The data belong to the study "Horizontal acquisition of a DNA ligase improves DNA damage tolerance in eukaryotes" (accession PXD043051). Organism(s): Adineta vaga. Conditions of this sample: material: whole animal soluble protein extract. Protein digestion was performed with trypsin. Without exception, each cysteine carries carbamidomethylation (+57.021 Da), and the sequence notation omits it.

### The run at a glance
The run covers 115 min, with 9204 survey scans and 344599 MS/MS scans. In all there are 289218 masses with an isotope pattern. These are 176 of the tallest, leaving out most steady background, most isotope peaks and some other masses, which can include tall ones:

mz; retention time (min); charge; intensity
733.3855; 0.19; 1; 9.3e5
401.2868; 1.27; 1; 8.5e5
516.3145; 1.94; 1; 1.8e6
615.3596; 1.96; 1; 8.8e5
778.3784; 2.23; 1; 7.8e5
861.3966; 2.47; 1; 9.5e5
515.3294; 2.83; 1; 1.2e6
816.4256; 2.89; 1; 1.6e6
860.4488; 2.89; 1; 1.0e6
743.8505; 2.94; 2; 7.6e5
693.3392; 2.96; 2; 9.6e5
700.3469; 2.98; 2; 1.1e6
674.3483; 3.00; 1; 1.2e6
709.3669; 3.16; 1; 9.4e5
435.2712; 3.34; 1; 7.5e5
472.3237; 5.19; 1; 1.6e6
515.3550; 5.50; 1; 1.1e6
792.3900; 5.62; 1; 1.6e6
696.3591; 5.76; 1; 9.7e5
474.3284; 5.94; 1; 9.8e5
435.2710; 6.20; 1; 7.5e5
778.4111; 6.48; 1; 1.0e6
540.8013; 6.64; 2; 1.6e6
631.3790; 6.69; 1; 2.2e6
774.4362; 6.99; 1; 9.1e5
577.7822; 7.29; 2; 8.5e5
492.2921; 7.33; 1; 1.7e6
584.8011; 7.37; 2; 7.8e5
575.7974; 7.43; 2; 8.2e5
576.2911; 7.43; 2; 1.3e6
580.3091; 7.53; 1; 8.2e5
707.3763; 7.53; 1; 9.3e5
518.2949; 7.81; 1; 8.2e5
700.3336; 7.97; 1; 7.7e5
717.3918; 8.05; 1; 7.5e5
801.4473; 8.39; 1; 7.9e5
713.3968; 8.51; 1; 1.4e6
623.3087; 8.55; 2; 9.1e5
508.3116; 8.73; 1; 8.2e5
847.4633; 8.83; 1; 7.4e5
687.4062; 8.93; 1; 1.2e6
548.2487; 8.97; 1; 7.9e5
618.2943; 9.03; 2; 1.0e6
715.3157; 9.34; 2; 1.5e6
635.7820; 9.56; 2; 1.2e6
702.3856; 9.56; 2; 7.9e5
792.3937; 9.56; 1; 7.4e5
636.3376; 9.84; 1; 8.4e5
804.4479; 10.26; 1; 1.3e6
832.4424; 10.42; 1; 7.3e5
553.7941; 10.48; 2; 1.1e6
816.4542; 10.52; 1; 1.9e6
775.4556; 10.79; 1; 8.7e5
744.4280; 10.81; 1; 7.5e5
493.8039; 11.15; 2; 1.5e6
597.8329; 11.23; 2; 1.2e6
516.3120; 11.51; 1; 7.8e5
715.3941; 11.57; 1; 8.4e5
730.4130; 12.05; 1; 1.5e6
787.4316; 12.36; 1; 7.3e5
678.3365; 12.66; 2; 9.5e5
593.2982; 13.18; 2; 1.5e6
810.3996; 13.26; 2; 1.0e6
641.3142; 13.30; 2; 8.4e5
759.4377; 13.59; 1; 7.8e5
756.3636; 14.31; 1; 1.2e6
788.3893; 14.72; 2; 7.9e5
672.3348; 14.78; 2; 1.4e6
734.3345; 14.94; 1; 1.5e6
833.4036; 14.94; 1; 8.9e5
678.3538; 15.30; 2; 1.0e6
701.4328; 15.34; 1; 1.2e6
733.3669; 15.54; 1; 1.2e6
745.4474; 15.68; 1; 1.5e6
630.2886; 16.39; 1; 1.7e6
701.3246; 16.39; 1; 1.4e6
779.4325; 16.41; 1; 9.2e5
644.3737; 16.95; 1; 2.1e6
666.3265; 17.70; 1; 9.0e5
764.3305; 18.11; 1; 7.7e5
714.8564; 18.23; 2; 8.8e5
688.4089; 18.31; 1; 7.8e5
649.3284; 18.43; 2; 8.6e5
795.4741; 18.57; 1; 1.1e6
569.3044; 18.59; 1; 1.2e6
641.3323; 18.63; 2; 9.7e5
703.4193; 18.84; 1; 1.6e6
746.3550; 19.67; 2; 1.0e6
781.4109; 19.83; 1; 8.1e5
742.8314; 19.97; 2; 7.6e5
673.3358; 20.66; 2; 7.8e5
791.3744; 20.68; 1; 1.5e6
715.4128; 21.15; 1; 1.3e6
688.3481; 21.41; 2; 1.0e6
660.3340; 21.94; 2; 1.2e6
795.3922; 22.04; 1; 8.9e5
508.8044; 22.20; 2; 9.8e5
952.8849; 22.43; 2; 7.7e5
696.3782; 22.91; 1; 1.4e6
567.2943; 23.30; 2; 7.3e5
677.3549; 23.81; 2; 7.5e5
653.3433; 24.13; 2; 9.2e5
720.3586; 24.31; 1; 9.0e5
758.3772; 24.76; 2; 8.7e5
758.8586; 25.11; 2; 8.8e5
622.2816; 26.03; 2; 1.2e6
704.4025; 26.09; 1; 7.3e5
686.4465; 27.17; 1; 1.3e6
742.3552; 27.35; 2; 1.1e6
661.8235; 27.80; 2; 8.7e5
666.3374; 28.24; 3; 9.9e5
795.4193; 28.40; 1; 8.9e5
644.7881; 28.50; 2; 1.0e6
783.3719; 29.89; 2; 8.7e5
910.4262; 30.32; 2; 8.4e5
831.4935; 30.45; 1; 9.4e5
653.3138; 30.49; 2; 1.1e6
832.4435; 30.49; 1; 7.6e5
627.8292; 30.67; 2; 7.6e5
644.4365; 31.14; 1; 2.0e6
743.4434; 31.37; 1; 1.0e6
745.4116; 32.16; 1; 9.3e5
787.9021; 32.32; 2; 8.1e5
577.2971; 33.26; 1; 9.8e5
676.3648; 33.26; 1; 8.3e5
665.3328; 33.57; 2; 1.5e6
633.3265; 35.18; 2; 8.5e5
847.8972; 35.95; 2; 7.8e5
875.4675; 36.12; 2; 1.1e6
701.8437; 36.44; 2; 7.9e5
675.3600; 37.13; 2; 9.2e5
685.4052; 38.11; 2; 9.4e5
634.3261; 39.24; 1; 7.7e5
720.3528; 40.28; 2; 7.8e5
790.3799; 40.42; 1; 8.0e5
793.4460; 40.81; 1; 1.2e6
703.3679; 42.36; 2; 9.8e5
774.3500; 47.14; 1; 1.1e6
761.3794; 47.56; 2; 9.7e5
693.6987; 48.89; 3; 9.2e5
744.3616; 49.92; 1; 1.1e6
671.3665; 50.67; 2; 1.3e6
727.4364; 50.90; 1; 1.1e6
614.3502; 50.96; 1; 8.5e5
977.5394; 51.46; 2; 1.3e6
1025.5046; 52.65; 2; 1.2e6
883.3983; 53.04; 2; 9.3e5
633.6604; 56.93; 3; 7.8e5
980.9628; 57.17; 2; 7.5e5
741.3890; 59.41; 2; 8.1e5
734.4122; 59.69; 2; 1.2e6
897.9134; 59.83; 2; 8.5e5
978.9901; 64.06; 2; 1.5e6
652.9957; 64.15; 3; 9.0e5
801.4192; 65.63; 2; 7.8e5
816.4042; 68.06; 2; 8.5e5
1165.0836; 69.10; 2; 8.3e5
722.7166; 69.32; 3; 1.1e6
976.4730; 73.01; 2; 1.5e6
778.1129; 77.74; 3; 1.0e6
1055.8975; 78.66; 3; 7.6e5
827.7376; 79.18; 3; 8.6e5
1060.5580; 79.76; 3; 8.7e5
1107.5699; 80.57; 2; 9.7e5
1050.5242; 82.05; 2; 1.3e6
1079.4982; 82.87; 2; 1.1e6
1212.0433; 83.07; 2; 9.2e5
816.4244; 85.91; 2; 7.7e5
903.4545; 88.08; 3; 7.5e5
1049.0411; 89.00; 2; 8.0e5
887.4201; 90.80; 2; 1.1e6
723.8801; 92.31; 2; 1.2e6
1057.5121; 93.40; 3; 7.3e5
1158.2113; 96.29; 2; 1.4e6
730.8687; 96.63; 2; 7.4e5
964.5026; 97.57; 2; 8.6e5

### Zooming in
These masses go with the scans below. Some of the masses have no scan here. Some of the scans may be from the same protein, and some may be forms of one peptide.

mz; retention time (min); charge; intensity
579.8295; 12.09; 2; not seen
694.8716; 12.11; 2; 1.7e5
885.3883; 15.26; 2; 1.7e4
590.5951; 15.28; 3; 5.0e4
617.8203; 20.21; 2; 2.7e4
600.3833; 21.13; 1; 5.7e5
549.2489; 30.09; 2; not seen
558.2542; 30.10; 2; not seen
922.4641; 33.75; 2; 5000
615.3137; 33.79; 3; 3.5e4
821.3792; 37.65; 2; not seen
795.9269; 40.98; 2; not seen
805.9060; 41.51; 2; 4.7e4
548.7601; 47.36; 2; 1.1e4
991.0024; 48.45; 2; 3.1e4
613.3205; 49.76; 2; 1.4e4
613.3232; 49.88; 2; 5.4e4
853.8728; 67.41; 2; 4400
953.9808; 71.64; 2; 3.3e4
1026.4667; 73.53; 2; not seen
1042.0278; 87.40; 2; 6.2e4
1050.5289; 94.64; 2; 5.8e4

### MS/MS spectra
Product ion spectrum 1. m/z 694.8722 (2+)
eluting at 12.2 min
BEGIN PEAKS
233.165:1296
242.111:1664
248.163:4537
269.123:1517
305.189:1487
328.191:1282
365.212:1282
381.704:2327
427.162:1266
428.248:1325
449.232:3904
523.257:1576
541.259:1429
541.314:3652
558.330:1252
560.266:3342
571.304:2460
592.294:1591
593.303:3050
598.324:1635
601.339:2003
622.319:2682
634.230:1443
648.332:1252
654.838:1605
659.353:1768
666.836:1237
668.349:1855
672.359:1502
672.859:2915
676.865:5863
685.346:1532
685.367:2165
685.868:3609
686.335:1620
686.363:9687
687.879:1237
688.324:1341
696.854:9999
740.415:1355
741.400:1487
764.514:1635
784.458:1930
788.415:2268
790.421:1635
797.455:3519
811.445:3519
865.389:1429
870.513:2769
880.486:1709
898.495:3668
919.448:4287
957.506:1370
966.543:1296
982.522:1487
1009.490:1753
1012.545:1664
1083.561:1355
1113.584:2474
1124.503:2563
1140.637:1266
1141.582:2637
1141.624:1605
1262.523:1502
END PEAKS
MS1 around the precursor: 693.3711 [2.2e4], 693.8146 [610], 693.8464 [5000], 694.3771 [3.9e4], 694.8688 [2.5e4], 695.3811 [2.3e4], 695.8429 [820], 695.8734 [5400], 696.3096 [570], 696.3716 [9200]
Fragment ions: 248.163: y2; 571.304: b10++; 592.294: y5; 601.339: b5; 685.868: precursor-H2O++; 686.363: precursor-NH3++; 788.415: y7; 797.455: b7; 880.486: b8-H2O; 898.495: b8; 1012.545: b9; 1140.637: y10-H2O; 1141.582: b10; 1141.624: y10-NH3
Peptide: TETIRPVTNETK
Estimated confidence: 0.90
Not ruled out: none
Another precursor seems to contribute: GRDVIAQAQSGTGK, charge 2, m/z 694.37; its peaks: 541.314: b5; 648.332: y7; 811.445: b8; 1083.561: b11

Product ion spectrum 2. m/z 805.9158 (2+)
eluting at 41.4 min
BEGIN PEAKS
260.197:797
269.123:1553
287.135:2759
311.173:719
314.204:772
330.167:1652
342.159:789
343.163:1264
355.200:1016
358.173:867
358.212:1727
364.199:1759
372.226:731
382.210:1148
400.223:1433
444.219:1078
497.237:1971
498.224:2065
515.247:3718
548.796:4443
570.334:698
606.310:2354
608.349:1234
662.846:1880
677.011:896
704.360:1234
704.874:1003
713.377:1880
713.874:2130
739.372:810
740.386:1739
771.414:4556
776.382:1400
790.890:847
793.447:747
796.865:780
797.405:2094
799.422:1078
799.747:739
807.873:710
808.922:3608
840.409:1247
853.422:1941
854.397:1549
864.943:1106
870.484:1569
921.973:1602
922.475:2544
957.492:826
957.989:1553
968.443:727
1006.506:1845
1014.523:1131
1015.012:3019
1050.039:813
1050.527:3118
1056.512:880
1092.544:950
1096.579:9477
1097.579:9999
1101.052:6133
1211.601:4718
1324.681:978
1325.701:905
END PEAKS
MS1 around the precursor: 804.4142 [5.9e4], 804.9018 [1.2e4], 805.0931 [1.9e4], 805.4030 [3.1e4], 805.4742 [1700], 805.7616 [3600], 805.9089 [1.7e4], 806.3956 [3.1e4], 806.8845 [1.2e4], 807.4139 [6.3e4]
Fragment ions: 269.123: b3-H2O; 287.135: b3; 330.167: int TLD; 358.212: y3; 372.226: a4; 382.210: b4-H2O; 400.223: b4; 497.237: b5-H2O; 498.224: b5-NH3; 515.247: b5; 548.796: y9++; 606.310: y10++; 608.349: y5; 662.846: y11++; 704.360: y12-H2O++; 713.377: y12++; 713.874: y12++ M+1; 771.414: y6; 797.405: precursor-NH3++; 840.409: b8; 870.484: y7; 1096.579: y9; 1097.579: y9 M+1; 1211.601: y10; 1324.681: y11
Peptide: ANTLDPEVYHLNPK
Estimated confidence: 0.99
Not ruled out: none

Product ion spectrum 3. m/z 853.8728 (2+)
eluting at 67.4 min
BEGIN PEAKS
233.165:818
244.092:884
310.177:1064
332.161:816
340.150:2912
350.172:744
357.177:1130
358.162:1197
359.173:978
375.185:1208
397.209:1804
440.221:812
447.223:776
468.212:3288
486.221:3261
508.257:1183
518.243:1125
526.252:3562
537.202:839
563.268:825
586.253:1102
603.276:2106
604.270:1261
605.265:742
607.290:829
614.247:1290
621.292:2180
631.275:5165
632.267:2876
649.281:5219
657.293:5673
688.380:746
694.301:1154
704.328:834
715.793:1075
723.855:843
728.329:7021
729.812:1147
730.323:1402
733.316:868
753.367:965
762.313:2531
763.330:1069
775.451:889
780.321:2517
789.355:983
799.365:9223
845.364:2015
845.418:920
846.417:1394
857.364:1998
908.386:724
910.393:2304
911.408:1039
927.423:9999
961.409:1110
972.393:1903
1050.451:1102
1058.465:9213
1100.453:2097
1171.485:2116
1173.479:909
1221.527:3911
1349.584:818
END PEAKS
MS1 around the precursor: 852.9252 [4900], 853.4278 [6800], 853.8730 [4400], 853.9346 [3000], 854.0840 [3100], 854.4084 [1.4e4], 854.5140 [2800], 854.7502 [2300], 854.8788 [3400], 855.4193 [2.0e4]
Fragment ions: 244.092: int NE; 310.177: y2; 340.150: b3-NH3; 357.177: b3; 397.209: y3; 468.212: b4-H2O; 486.221: b4; 526.252: y4; 621.292: a5; 631.275: b5-H2O; 649.281: b5; 657.293: y5; 728.329: y6; 762.313: b6-H2O; 780.321: b6; 789.355: y13++; 799.365: y7; 845.364: precursor-NH3++; 908.386: b7; 910.393: y8-NH3; 927.423: y8; 961.409: b8-H2O; 1050.451: b9; 1058.465: y9; 1221.527: y10
Peptide: ELNEYMQAAMESYK
Estimated confidence: 0.99
Not ruled out: none

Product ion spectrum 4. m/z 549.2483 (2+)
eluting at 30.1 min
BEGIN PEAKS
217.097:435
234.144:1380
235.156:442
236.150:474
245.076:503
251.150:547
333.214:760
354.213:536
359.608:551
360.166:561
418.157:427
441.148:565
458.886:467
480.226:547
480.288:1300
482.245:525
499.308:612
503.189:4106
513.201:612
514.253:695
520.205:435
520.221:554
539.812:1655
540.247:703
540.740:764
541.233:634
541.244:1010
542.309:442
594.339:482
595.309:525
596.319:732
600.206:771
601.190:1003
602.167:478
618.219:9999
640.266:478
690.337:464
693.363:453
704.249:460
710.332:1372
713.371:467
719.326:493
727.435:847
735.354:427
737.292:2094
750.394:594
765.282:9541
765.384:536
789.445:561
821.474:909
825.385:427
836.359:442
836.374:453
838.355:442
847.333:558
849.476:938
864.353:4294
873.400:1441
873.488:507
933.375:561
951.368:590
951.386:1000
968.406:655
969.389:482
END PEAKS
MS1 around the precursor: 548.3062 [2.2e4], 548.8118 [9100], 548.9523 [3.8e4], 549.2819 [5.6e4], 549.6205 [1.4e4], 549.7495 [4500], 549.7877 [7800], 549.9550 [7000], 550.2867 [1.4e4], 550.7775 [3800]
Fragment ions: none made
Peptide: not identified

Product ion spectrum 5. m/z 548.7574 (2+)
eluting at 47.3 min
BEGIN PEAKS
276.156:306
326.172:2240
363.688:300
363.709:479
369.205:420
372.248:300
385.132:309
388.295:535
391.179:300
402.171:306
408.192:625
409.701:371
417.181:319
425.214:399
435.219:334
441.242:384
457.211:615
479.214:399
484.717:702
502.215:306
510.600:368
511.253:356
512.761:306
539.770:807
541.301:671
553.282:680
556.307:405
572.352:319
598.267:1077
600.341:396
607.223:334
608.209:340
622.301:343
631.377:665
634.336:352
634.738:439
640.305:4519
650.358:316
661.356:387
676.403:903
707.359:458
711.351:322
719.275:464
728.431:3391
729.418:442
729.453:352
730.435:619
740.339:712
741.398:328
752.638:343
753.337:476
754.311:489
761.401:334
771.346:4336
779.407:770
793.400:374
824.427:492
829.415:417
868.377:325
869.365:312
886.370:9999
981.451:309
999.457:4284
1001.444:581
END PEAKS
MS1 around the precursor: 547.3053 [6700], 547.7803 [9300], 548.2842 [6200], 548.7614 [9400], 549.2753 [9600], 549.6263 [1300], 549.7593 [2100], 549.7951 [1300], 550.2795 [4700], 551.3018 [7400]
Fragment ions: 326.172: b3; 408.192: y3-NH3; 425.214: y3; 457.211: b4; 622.301: y5-H2O; 640.305: y5; 753.337: y6-H2O; 771.346: y6; 886.370: y7; 981.451: y8-H2O; 999.457: y8
Peptide: PLDMSQYSR
Estimated confidence: 0.99
Not ruled out: none

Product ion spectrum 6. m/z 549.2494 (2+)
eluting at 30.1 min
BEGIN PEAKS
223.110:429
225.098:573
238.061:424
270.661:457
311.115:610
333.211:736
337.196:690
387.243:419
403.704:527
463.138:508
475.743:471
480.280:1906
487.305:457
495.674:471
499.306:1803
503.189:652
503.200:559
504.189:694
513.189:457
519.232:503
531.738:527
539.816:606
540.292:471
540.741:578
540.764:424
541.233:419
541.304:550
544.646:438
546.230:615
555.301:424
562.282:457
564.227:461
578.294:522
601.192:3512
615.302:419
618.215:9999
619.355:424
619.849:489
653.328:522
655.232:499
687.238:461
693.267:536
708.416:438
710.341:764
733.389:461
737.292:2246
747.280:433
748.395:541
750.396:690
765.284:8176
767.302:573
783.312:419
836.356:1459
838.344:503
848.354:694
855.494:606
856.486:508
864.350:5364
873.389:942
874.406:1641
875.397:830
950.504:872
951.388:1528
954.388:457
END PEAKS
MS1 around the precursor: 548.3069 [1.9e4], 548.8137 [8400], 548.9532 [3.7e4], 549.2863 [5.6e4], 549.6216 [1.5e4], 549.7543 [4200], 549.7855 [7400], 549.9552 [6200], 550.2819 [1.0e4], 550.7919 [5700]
Fragment ions: none made
Peptide: none found

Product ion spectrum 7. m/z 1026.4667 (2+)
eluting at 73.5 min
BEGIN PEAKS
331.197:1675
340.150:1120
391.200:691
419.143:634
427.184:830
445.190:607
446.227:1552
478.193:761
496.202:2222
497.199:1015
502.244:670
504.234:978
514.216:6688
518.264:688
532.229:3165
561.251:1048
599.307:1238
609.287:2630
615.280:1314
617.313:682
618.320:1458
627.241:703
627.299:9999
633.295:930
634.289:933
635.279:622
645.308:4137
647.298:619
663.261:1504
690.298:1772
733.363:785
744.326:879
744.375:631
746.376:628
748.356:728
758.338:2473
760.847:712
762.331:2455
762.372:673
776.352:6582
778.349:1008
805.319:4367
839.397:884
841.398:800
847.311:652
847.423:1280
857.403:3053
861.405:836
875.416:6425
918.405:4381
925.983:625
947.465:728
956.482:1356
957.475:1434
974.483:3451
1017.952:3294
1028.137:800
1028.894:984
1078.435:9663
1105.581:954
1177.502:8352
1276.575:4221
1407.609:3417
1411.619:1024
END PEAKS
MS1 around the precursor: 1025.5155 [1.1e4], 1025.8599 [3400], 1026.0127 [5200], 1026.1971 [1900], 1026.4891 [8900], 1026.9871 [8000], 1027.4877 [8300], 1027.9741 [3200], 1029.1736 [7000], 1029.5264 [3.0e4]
Fragment ions: 331.197: y3; 340.150: b3-H2O; 427.184: b4-H2O; 445.190: b4; 446.227: y4; 514.216: b5-H2O; 532.229: b5; 561.251: y5; 617.313: a6; 627.299: b6-H2O; 645.308: b6; 690.298: y6; 748.356: a7; 758.338: b7-H2O; 760.847: y13++; 776.352: b7; 805.319: y7; 847.423: a8; 857.403: b8-H2O; 875.416: b8; 918.405: y8; 956.482: b9-H2O; 974.483: b9; 1017.952: precursor-NH3++; 1078.435: y9; 1177.502: y10; 1276.575: y11; 1407.609: y12
Peptide: EIDSSIMVVCLDEDDPSK
Estimated confidence: 0.99
Not ruled out: none

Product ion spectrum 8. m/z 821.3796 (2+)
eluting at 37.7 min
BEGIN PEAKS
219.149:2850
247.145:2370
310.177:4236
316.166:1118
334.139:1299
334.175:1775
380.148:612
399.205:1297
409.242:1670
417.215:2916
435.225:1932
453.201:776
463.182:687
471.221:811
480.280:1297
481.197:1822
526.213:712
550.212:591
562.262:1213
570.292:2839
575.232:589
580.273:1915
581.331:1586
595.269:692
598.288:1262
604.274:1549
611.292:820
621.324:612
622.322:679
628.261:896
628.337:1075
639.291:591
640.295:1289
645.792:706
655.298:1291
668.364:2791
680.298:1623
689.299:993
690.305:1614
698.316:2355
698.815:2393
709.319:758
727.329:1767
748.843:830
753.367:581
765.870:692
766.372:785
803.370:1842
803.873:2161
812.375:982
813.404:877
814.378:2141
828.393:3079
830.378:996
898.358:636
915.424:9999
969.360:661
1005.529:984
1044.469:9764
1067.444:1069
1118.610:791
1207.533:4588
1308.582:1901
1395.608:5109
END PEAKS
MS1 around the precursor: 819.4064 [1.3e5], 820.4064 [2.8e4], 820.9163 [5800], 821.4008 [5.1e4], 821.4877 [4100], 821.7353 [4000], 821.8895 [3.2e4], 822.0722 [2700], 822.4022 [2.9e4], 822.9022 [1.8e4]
Fragment ions: 219.149: a2; 247.145: b2; 310.177: y2; 316.166: b3-H2O; 334.175: b3; 380.148: int YES; 409.242: y3; 417.215: b4-H2O; 435.225: b4; 480.280: y4; 481.197: int STYE; 570.292: a5; 580.273: b5-H2O; 581.331: y5; 595.269: y10-H2O++; 598.288: b5; 604.274: y10++; 645.792: y11-H2O++; 668.364: y6; 689.299: y12-H2O++; 698.316: y12++; 698.815: y12++ M+1; 709.319: b6-H2O; 727.329: b6; 812.375: precursor-H2O++; 828.393: y7; 915.424: y8; 1044.469: y9; 1207.533: y10; 1308.582: y11; 1395.608: y12
Peptide: FVSTYESCSTAVYK
Estimated confidence: 0.99
Not ruled out: none

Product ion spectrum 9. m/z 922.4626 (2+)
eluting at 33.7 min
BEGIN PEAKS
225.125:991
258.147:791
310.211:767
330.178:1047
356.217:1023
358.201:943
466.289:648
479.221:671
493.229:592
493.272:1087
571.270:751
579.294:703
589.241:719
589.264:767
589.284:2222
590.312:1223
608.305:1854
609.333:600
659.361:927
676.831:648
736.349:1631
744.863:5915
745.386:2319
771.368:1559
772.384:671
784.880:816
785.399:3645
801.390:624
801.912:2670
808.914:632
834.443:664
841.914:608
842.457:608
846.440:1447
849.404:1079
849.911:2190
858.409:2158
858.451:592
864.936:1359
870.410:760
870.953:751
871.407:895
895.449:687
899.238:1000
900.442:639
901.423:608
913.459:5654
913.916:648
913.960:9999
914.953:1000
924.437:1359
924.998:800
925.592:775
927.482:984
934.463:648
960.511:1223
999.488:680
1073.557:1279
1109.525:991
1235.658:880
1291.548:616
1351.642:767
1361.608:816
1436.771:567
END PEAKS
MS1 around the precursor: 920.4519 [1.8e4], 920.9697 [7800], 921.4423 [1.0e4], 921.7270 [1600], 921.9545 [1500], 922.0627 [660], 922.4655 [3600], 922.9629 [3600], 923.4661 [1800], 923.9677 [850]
Fragment ions: 258.147: y2-H2O; 356.217: b3; 493.272: b4; 571.270: y5-H2O; 589.284: y5; 608.305: b5; 736.349: y12-NH3++; 744.863: y12++; 745.386: y6; 771.368: b6; 784.880: b13++; 785.399: y13-H2O++; 841.914: y14-H2O++; 846.440: y7; 849.404: b14++; 849.911: b14++ M+1; 913.459: precursor-H2O++; 913.960: precursor-NH3++; 1073.557: y9; 1351.642: y11
Peptide: E(+14.02)LVHDYNLTRPSEEK
Estimated confidence: 0.65
Not ruled out: none

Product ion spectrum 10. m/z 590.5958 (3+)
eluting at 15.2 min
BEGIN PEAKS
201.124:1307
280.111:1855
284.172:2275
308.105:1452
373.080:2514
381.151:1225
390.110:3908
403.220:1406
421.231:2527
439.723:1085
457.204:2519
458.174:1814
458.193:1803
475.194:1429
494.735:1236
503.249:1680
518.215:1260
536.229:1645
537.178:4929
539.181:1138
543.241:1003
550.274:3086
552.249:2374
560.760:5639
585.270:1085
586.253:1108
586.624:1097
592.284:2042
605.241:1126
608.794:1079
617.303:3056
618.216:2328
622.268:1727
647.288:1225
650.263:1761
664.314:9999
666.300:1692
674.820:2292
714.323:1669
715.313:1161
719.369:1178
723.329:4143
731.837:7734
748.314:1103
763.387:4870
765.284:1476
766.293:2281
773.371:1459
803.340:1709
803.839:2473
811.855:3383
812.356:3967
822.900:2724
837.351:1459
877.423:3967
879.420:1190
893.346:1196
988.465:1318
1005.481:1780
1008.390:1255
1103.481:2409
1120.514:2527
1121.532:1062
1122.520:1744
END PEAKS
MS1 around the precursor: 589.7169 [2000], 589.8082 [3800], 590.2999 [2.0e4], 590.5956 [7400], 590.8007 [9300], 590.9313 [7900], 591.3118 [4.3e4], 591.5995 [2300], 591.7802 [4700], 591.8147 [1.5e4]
Fragment ions: 280.111: a2; 308.105: b2; 494.735: y8-NH3++; 503.249: y8++; 537.178: b4; 552.249: y9-NH3++; 560.760: y9++; 608.794: y10-NH3++; 617.303: y10++; 650.263: b5; 666.300: y11-NH3++; 674.820: y11++; 723.329: y12-NH3++; 731.837: y12++; 765.284: b6; 803.340: b13-H2O++; 803.839: b13-NH3++; 811.855: y13++; 812.356: b13++; 877.423: y7; 893.346: b7; 988.465: y8-NH3; 1005.481: y8; 1103.481: y9-NH3; 1120.514: y9
Peptide: FCNDIDQDVNKHLK and an aluminium ion in place of three protons (+23.958 Da), position not fixed by the fragments
Estimated confidence: 0.90
Not ruled out: none

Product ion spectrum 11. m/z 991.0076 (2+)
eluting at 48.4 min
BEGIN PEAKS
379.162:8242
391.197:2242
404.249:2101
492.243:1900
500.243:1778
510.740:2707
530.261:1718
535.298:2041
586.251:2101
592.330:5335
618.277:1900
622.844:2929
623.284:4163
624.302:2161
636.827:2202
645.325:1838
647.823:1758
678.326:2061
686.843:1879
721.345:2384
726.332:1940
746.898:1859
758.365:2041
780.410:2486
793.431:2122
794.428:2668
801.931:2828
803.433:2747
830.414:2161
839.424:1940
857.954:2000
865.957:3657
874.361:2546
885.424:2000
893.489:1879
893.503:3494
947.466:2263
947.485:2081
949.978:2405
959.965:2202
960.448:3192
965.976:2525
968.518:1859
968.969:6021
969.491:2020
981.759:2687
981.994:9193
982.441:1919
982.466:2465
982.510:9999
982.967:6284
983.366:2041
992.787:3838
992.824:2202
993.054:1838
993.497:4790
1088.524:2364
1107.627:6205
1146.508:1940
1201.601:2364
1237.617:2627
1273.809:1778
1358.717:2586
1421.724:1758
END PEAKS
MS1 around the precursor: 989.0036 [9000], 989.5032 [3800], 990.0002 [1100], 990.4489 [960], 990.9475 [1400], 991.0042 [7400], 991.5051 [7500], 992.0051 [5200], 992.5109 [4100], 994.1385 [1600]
Fragment ions: 379.162: b3; 404.249: y4; 492.243: b4; 592.330: y6; 622.844: y12++; 623.284: b5; 686.843: b12-NH3++; 780.410: y8; 793.431: y15-NH3++; 801.931: y15++; 830.414: b15-NH3++; 865.957: y16++; 893.489: y9; 947.485: y17++; 981.994: precursor-H2O++; 982.510: precursor-NH3++; 1088.524: b9; 1107.627: y11; 1201.601: b10; 1358.717: y13
Peptide: SYQLMNHTILSTSTVASK
Estimated confidence: 0.80
Not ruled out: SYQIMNHTILSTSTVASK (confidence 0.15)
Leucine and isoleucine cannot be told apart here.

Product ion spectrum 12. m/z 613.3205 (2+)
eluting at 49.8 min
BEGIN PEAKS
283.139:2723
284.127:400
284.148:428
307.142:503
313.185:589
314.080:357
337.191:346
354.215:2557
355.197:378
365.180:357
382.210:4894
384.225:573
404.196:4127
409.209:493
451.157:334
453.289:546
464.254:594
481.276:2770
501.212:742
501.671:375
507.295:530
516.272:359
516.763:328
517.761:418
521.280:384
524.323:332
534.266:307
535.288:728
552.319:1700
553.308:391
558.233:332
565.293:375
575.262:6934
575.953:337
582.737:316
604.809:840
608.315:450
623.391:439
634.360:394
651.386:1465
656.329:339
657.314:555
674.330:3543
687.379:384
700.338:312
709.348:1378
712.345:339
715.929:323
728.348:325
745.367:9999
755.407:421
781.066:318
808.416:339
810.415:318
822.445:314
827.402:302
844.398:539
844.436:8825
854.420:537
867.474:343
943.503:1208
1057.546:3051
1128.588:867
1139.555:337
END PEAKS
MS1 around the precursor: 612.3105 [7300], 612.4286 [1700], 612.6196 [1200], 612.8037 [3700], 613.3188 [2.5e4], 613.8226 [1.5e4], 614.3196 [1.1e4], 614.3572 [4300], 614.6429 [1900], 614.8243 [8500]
Fragment ions: 283.139: b3; 307.142: y2; 313.185: int NVV; 354.215: a4; 365.180: b4-NH3; 382.210: b4; 384.225: int ANVV; 404.196: y3; 464.254: b5-NH3; 481.276: b5; 501.212: y4-NH3; 524.323: a6; 535.288: b6-NH3; 552.319: b6; 558.233: y5-NH3; 575.262: y5; 604.809: precursor-NH3++; 623.391: a7; 634.360: b7-NH3; 651.386: b7; 674.330: y6; 728.348: y7-NH3; 745.367: y7; 822.445: b9; 827.402: y8-NH3; 844.436: y8; 943.503: y9; 1057.546: y10; 1128.588: y11
Peptide: PANVVAVGNPCK
Estimated confidence: 0.99
Not ruled out: none

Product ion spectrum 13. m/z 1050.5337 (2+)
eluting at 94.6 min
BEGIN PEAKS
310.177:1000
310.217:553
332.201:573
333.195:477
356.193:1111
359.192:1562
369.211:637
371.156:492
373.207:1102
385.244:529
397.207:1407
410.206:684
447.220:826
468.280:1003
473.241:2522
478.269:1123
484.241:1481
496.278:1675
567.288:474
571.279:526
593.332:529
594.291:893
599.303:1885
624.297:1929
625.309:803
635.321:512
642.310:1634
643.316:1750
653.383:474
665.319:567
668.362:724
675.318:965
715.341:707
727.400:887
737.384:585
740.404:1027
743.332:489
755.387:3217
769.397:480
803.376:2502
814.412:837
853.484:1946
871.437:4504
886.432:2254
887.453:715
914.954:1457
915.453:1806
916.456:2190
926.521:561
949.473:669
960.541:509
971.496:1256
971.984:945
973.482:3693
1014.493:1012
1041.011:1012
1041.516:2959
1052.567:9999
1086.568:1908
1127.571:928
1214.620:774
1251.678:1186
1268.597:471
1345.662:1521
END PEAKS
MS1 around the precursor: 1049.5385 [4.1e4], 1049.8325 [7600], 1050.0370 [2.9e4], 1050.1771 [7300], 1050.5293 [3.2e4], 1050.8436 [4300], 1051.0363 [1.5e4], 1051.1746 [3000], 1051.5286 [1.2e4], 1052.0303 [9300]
Fragment ions: 310.177: y2; 359.192: b4; 369.211: int ALSP; 371.156: int SPDA; 397.207: int PDAI; 473.241: y3; 571.279: b6; 599.303: y10-NH3++; 624.297: b7-H2O; 642.310: b7; 675.318: y5; 727.400: a8; 737.384: b8-H2O; 755.387: b8; 803.376: y6; 871.437: y15++; 886.432: b9; 914.954: y16++; 915.453: y16++ M+1; 916.456: y7; 971.496: y17++; 973.482: y8; 1014.493: b10; 1041.516: precursor-H2O++; 1086.568: y9; 1127.571: b11; 1214.620: y10; 1345.662: y11
Peptide: SALSPDAIMQLGIQMAYYK
Estimated confidence: 0.50
Not ruled out: SALSPDAIMQIGIQMAYYK (confidence 0.50)
Leucine and isoleucine cannot be told apart here.
Another precursor seems to contribute: QNLASAFVNGFVNAAFGQDK, charge 2, m/z 1049.53; its peaks: 356.193: b3; 447.220: y4; 594.291: y5; 949.473: y9

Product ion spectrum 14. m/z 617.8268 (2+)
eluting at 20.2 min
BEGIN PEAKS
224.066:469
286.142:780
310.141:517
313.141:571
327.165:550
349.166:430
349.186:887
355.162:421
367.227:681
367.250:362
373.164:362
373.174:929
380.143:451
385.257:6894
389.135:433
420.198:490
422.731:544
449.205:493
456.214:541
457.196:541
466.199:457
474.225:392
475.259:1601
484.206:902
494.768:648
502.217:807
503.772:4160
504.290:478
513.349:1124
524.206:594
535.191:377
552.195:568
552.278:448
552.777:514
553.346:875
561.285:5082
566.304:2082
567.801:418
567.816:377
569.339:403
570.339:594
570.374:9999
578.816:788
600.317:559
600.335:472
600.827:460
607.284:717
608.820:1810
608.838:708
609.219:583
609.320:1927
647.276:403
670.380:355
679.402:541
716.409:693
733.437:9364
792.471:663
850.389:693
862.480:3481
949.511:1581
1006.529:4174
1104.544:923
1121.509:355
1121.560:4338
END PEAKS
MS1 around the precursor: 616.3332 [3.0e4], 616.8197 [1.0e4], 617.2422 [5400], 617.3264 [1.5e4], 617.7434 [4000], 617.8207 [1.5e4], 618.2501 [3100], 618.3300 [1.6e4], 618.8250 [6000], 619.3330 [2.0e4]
Fragment ions: 286.142: b3; 349.186: int YGK; 355.162: b4-H2O; 367.227: y6++; 373.174: b4; 380.143: int SEY; 385.257: y3; 474.225: b9++; 475.259: y8++; 484.206: b5-H2O; 494.768: y9-H2O++; 502.217: b5; 503.772: y9++; 513.349: y4; 552.278: y10-H2O++; 552.777: y10-NH3++; 553.346: y5-NH3; 561.285: y10++; 570.374: y5; 608.820: precursor-H2O++; 609.320: precursor-NH3++; 647.276: b6-H2O; 716.409: y6-NH3; 733.437: y6; 850.389: b8; 862.480: y7; 949.511: y8; 1006.529: y9; 1104.544: y10-NH3; 1121.560: y10
Peptide: LDGSEYGKPIR
Estimated confidence: 0.99
Not ruled out: none

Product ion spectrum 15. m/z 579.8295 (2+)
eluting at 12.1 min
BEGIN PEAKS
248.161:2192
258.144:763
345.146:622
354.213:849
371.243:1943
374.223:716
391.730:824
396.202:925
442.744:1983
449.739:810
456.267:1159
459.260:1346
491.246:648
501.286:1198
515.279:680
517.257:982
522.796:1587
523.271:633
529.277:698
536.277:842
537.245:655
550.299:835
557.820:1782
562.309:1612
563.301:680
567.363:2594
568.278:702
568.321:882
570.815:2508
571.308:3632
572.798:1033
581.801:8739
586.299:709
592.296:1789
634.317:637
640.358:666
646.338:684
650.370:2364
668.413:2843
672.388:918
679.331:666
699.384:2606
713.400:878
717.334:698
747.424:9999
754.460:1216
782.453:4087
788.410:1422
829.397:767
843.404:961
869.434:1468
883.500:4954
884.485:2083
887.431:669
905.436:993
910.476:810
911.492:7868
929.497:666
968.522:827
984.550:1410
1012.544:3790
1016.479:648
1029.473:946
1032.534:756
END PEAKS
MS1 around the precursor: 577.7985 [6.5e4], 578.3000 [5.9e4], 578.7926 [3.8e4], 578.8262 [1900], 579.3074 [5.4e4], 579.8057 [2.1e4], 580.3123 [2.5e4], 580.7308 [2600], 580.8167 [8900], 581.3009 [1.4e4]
Relative to scan 1, the neutral mass is about 230.09 Da lighter. Shared peaks include that scan's y2, y5 and y7. Shifted by that mass: that scan's b7 to 567.363 (b5 here), b8 to 668.413 (b6 here), b9 to 782.453 (b7 here), b10 to 911.492 (b8 here).
Fragment ions: 248.161: y2; 354.213: b3-NH3; 371.243: b3; 391.730: b7++; 491.246: y4; 567.363: b5; 592.296: y5; 668.413: b6; 754.460: a7; 782.453: b7; 788.410: y7; 883.500: a8; 911.492: b8; 984.550: a9; 1012.544: b9
Peptide: TIRPVTNETK
Estimated confidence: 0.99
Not ruled out: none

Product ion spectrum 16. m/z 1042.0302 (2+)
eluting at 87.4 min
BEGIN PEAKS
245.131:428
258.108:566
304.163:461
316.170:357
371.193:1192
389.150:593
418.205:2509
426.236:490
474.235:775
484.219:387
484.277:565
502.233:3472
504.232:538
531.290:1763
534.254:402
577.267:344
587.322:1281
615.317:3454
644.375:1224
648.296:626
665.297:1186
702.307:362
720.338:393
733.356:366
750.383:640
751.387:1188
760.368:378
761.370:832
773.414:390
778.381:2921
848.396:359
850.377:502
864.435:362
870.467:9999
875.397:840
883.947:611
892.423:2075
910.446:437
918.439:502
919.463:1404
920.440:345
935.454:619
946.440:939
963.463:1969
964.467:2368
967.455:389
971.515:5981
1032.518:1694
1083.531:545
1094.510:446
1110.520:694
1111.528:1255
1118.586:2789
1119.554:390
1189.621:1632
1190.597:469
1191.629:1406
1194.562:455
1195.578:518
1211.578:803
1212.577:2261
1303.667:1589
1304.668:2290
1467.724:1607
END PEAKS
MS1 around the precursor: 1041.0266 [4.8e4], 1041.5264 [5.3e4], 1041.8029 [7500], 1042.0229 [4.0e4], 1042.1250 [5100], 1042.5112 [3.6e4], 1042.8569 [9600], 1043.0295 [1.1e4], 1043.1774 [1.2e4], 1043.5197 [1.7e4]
Fragment ions: 245.131: b2; 304.163: y2; 316.170: b3; 418.205: y3; 531.290: y4; 644.375: y5; 773.414: y6; 870.467: y7; 883.947: y15++; 910.446: y16-H2O++; 919.463: y16++; 1032.518: precursor-H2O++; 1194.562: b11-H2O; 1212.577: b11
Peptide: MLAGDLYDAYVPELLNER as its M+1 isotope
Estimated confidence: 0.70
Not ruled out: none

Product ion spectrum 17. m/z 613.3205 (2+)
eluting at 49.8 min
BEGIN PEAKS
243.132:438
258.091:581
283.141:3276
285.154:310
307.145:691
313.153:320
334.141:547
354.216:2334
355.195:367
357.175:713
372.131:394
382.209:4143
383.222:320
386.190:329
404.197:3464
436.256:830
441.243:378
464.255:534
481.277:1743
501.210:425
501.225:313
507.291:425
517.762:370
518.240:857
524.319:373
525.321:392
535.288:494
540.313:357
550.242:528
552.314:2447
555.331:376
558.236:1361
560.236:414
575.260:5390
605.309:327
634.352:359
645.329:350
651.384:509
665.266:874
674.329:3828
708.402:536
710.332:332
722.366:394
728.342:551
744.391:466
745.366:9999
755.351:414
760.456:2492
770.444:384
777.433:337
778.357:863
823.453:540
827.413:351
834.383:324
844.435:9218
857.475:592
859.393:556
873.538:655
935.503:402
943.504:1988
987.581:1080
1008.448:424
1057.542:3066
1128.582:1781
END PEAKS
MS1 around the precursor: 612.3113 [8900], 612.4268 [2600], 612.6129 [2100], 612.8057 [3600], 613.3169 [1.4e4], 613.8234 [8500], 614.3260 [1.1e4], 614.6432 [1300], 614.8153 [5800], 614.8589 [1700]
Same precursor as scan 12 and at about the same time. Shared peaks include that scan's y3, y5, y6, y7, y8, y9, y10 and y11.
Fragment ions: 258.091: int PC; 283.141: b3; 285.154: int ANV; 307.145: y2; 354.216: a4; 372.131: int NPC; 382.209: b4; 404.197: y3; 464.255: b5-NH3; 481.277: b5; 501.210: y4-NH3; 518.240: y4; 524.319: a6; 535.288: b6-NH3; 552.314: b6; 558.236: y5-NH3; 575.260: y5; 634.352: b7-NH3; 651.384: b7; 674.329: y6; 708.402: b8; 728.342: y7-NH3; 745.366: y7; 827.413: y8-NH3; 844.435: y8; 943.504: y9; 1057.542: y10; 1128.582: y11
Peptide: PANVVAVGNPCK
Estimated confidence: 0.99
Not ruled out: none

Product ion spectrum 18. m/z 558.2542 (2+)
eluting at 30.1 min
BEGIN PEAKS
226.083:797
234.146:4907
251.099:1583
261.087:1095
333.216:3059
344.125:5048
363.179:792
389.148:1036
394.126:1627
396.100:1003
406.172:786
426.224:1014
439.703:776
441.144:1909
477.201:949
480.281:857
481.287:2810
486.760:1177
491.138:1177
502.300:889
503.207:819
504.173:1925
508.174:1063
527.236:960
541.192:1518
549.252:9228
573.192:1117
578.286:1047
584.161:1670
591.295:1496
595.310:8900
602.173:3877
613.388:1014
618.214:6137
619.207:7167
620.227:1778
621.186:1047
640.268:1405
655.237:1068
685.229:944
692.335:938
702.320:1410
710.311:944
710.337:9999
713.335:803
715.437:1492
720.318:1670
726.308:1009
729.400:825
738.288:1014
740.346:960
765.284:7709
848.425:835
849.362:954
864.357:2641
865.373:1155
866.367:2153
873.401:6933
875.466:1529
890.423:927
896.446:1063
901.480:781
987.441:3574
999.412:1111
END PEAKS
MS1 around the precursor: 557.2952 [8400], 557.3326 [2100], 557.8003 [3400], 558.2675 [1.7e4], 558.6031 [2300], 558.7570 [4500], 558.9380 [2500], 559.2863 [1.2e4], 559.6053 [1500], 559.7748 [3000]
Fragment ions: 226.083: b2-NH3; 234.146: y2; 333.216: y3; 389.148: b3-NH3; 394.126: int YDD; 406.172: b3; 477.201: int DDFV; 480.281: y4; 504.173: b4-NH3; 541.192: int YDDF; 549.252: precursor-H2O++; 578.286: y5-NH3; 595.310: y5; 618.214: b5-H2O; 619.207: b5-NH3; 692.335: y6-H2O; 710.337: y6; 765.284: b6-H2O; 864.357: b7-H2O; 873.401: y7; 987.441: y8
Peptide: QNYDDFVSK
Estimated confidence: 0.99
Not ruled out: none

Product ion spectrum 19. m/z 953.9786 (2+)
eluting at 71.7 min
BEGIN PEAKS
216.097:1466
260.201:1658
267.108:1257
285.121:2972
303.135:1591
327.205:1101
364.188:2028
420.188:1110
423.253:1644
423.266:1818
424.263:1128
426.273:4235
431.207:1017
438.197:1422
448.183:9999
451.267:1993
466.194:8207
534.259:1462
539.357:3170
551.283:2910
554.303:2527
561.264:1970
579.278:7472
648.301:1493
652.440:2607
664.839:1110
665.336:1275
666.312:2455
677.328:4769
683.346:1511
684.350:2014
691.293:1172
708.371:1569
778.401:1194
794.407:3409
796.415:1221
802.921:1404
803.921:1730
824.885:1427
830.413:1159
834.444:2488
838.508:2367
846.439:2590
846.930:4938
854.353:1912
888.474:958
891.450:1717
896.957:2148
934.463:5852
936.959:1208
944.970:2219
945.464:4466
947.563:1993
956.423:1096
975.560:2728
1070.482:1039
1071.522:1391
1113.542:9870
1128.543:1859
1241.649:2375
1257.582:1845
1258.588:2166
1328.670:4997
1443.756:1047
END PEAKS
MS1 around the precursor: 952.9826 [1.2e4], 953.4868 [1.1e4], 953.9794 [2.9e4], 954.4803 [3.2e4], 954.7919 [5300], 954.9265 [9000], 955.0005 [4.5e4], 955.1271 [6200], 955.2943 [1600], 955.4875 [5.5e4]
Fragment ions: 216.097: b2; 260.201: y2; 285.121: b3-H2O; 303.135: b3; 364.188: int SYI; 423.266: y3; 426.273: int ISKP; 431.207: int PWF; 438.197: a4; 448.183: b4-H2O; 466.194: b4; 551.283: a5; 554.303: y4; 561.264: b5-H2O; 579.278: b5; 648.301: b6-H2O; 664.839: y10++; 665.336: y5-H2O; 666.312: b6; 677.328: b11++; 683.346: y5; 691.293: int PWFEM; 794.407: b7; 802.921: y12++; 830.413: y6; 846.439: y13++; 854.353: int PWFEMY; 891.450: b8; 896.957: y14++; 944.970: precursor-H2O++; 945.464: precursor-NH3++; 1113.542: y8; 1241.649: y9; 1328.670: y10
Peptide: NTSYISKPWFEMYLK
Estimated confidence: 0.99
Not ruled out: none

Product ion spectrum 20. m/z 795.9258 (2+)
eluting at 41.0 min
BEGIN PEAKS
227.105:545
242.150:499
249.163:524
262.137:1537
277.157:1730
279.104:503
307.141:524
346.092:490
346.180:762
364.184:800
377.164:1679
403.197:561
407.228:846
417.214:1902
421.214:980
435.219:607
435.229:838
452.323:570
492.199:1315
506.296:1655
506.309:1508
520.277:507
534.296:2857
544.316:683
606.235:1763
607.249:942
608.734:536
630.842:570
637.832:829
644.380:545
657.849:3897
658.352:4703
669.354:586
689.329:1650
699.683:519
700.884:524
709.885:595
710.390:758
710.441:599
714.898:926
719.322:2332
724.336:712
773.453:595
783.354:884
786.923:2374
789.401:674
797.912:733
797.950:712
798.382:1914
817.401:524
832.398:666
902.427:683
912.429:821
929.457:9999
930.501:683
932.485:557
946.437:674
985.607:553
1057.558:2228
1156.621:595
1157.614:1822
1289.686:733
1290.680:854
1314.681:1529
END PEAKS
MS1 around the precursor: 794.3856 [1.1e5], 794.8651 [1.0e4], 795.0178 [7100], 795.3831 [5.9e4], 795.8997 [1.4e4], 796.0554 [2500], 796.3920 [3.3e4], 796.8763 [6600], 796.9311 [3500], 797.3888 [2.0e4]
Fragment ions: 249.163: a2; 262.137: y2; 277.157: b2; 346.180: b3-H2O; 364.184: b3; 377.164: y3; 407.228: a4; 417.214: b4-H2O; 435.219: b4; 452.323: int KPIL; 492.199: y4; 506.296: a5; 520.277: y9-H2O++; 534.296: b5; 606.235: y5; 644.380: b6-H2O; 657.849: y12++; 658.352: y12++ M+1; 719.322: y6; 786.923: precursor-H2O++; 832.398: y7; 912.429: y8-NH3; 929.457: y8; 985.607: b9; 1057.558: y9; 1156.621: y10; 1314.681: y12
Peptide: YLSAVKPILNDDN(+0.98)K
Estimated confidence: 0.99
Not ruled out: none

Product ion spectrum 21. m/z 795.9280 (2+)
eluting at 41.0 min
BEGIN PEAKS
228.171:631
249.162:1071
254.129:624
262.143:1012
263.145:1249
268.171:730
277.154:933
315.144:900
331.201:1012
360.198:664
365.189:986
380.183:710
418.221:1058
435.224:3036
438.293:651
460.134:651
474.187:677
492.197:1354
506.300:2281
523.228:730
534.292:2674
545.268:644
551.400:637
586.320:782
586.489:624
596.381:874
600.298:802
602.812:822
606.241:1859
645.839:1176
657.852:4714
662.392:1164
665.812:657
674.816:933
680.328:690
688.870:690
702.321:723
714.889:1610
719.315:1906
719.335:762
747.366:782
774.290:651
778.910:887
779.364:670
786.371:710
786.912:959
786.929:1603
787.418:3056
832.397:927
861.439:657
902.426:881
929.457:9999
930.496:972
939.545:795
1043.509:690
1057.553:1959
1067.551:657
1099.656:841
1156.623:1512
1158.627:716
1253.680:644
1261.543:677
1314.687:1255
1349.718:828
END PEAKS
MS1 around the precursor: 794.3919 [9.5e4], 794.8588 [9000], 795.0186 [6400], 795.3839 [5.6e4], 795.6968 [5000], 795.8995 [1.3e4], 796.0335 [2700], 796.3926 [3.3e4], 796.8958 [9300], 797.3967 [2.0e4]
The same precursor as scan 20 and at about the same time. Shared peaks include that scan's y5, y6, y7, y8, y9, y10, y12 and y12++.
Fragment ions: 228.171: int VK; 249.162: a2; 262.143: y2; 277.154: b2; 435.224: b4; 460.134: int NDDN(+0.98); 474.187: y4-H2O; 492.197: y4; 506.300: a5; 534.292: b5; 606.241: y5; 657.852: y12++; 662.392: b6; 719.315: y6; 786.912: precursor-H2O++; 787.418: precursor-NH3++; 832.397: y7; 929.457: y8; 1057.553: y9; 1099.656: b10; 1156.623: y10; 1314.687: y12
Peptide: YLSAVKPILNDDN(+0.98)K
Estimated confidence: 0.98
Not ruled out: none

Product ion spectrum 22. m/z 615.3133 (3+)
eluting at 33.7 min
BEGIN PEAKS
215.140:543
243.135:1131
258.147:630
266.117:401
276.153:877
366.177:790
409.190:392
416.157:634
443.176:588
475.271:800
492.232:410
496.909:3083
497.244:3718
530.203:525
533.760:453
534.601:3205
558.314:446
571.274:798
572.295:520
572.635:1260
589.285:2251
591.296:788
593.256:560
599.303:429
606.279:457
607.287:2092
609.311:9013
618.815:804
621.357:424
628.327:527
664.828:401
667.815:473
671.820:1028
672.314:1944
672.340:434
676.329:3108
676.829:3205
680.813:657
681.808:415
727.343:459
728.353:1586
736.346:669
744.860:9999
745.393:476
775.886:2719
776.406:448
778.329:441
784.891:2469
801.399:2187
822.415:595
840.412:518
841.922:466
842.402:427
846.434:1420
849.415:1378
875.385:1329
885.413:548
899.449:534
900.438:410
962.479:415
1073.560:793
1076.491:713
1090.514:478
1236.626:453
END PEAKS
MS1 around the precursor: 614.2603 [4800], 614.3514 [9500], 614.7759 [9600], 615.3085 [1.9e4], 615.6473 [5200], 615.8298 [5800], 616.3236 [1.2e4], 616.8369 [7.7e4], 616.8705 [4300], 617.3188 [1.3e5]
Fragment ions: none made
Peptide: not identified

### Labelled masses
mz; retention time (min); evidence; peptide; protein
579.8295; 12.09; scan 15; TIRPVTNETK; Choline/carnitine acyltransferase domain-containing protein (A0A814XGM9)
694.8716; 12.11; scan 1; TETIRPVTNETK; Choline/carnitine acyltransferase domain-containing protein (A0A814XGM9)
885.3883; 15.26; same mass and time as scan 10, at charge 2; FCNDIDQDVNKHLK plus an aluminium ion in place of three protons (+23.958 Da), site not determined; Choline/carnitine acyltransferase domain-containing protein (A0A814XGM9)
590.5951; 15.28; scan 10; FCNDIDQDVNKHLK plus an aluminium ion in place of three protons (+23.958 Da), site not determined; Choline/carnitine acyltransferase domain-containing protein (A0A814XGM9)
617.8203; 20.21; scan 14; LDGSEYGKPIR; Maltose/galactoside acetyltransferase domain-containing protein (A0A814XUB9)
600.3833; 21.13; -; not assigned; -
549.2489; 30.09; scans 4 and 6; not assigned; -
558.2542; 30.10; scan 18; QNYDDFVSK; Choline/carnitine acyltransferase domain-containing protein (A0A814XGM9)
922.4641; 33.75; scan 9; E(+14.02)LVHDYNLTRPSEEK (uncertain); Maltose/galactoside acetyltransferase domain-containing protein (A0A814XUB9), if the peptide is right
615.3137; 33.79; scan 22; not assigned; -
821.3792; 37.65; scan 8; FVSTYESCSTAVYK; Choline/carnitine acyltransferase domain-containing protein (A0A814XGM9)
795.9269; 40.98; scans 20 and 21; YLSAVKPILNDDN(+0.98)K; Choline/carnitine acyltransferase domain-containing protein (A0A814XGM9)
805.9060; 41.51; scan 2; ANTLDPEVYHLNPK; Choline/carnitine acyltransferase domain-containing protein (A0A814XGM9)
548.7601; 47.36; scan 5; PLDMSQYSR; a variant or close relative of Choline/carnitine acyltransferase domain-containing protein (A0A814XGM9)
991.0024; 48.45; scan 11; SYQLMNHTILSTSTVASK (I or L uncertain); Choline/carnitine acyltransferase domain-containing protein (A0A814XGM9)
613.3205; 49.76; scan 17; PANVVAVGNPCK; Maltose/galactoside acetyltransferase domain-containing protein (A0A814XUB9)
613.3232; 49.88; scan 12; PANVVAVGNPCK; Maltose/galactoside acetyltransferase domain-containing protein (A0A814XUB9)
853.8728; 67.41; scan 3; ELNEYMQAAMESYK; Choline/carnitine acyltransferase domain-containing protein (A0A814XGM9)
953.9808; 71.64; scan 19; NTSYISKPWFEMYLK; Choline/carnitine acyltransferase domain-containing protein (A0A814XGM9)
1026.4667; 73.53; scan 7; EIDSSIMVVCLDEDDPSK; a variant or close relative of Choline/carnitine acyltransferase domain-containing protein (A0A814XGM9)
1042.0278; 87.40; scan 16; MLAGDLYDAYVPELLNER as its M+1 isotope (uncertain); Maltose/galactoside acetyltransferase domain-containing protein (A0A814XUB9), if the peptide is right
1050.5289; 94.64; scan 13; SALSPDAIMQLGIQMAYYK (I or L uncertain); Choline/carnitine acyltransferase domain-containing protein (A0A814XGM9)

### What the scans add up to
- Scans 1, 2, 3, 5, 7, 8, 10, 11, 13, 15, 18, 19, 20 and 21: 13 peptides of Choline/carnitine acyltransferase domain-containing protein (EDS130_LOCUS11355, A0A814XGM9, Adineta ricciae) or of its close relatives.
- Scans 12, 14 and 17: 2 peptides of Maltose/galactoside acetyltransferase domain-containing protein (EDS130_LOCUS26394, A0A814XUB9, Adineta ricciae). These scans cover residues 129-139 and 175-186 of its 215 residues. Scans 9 and 16 may belong here too.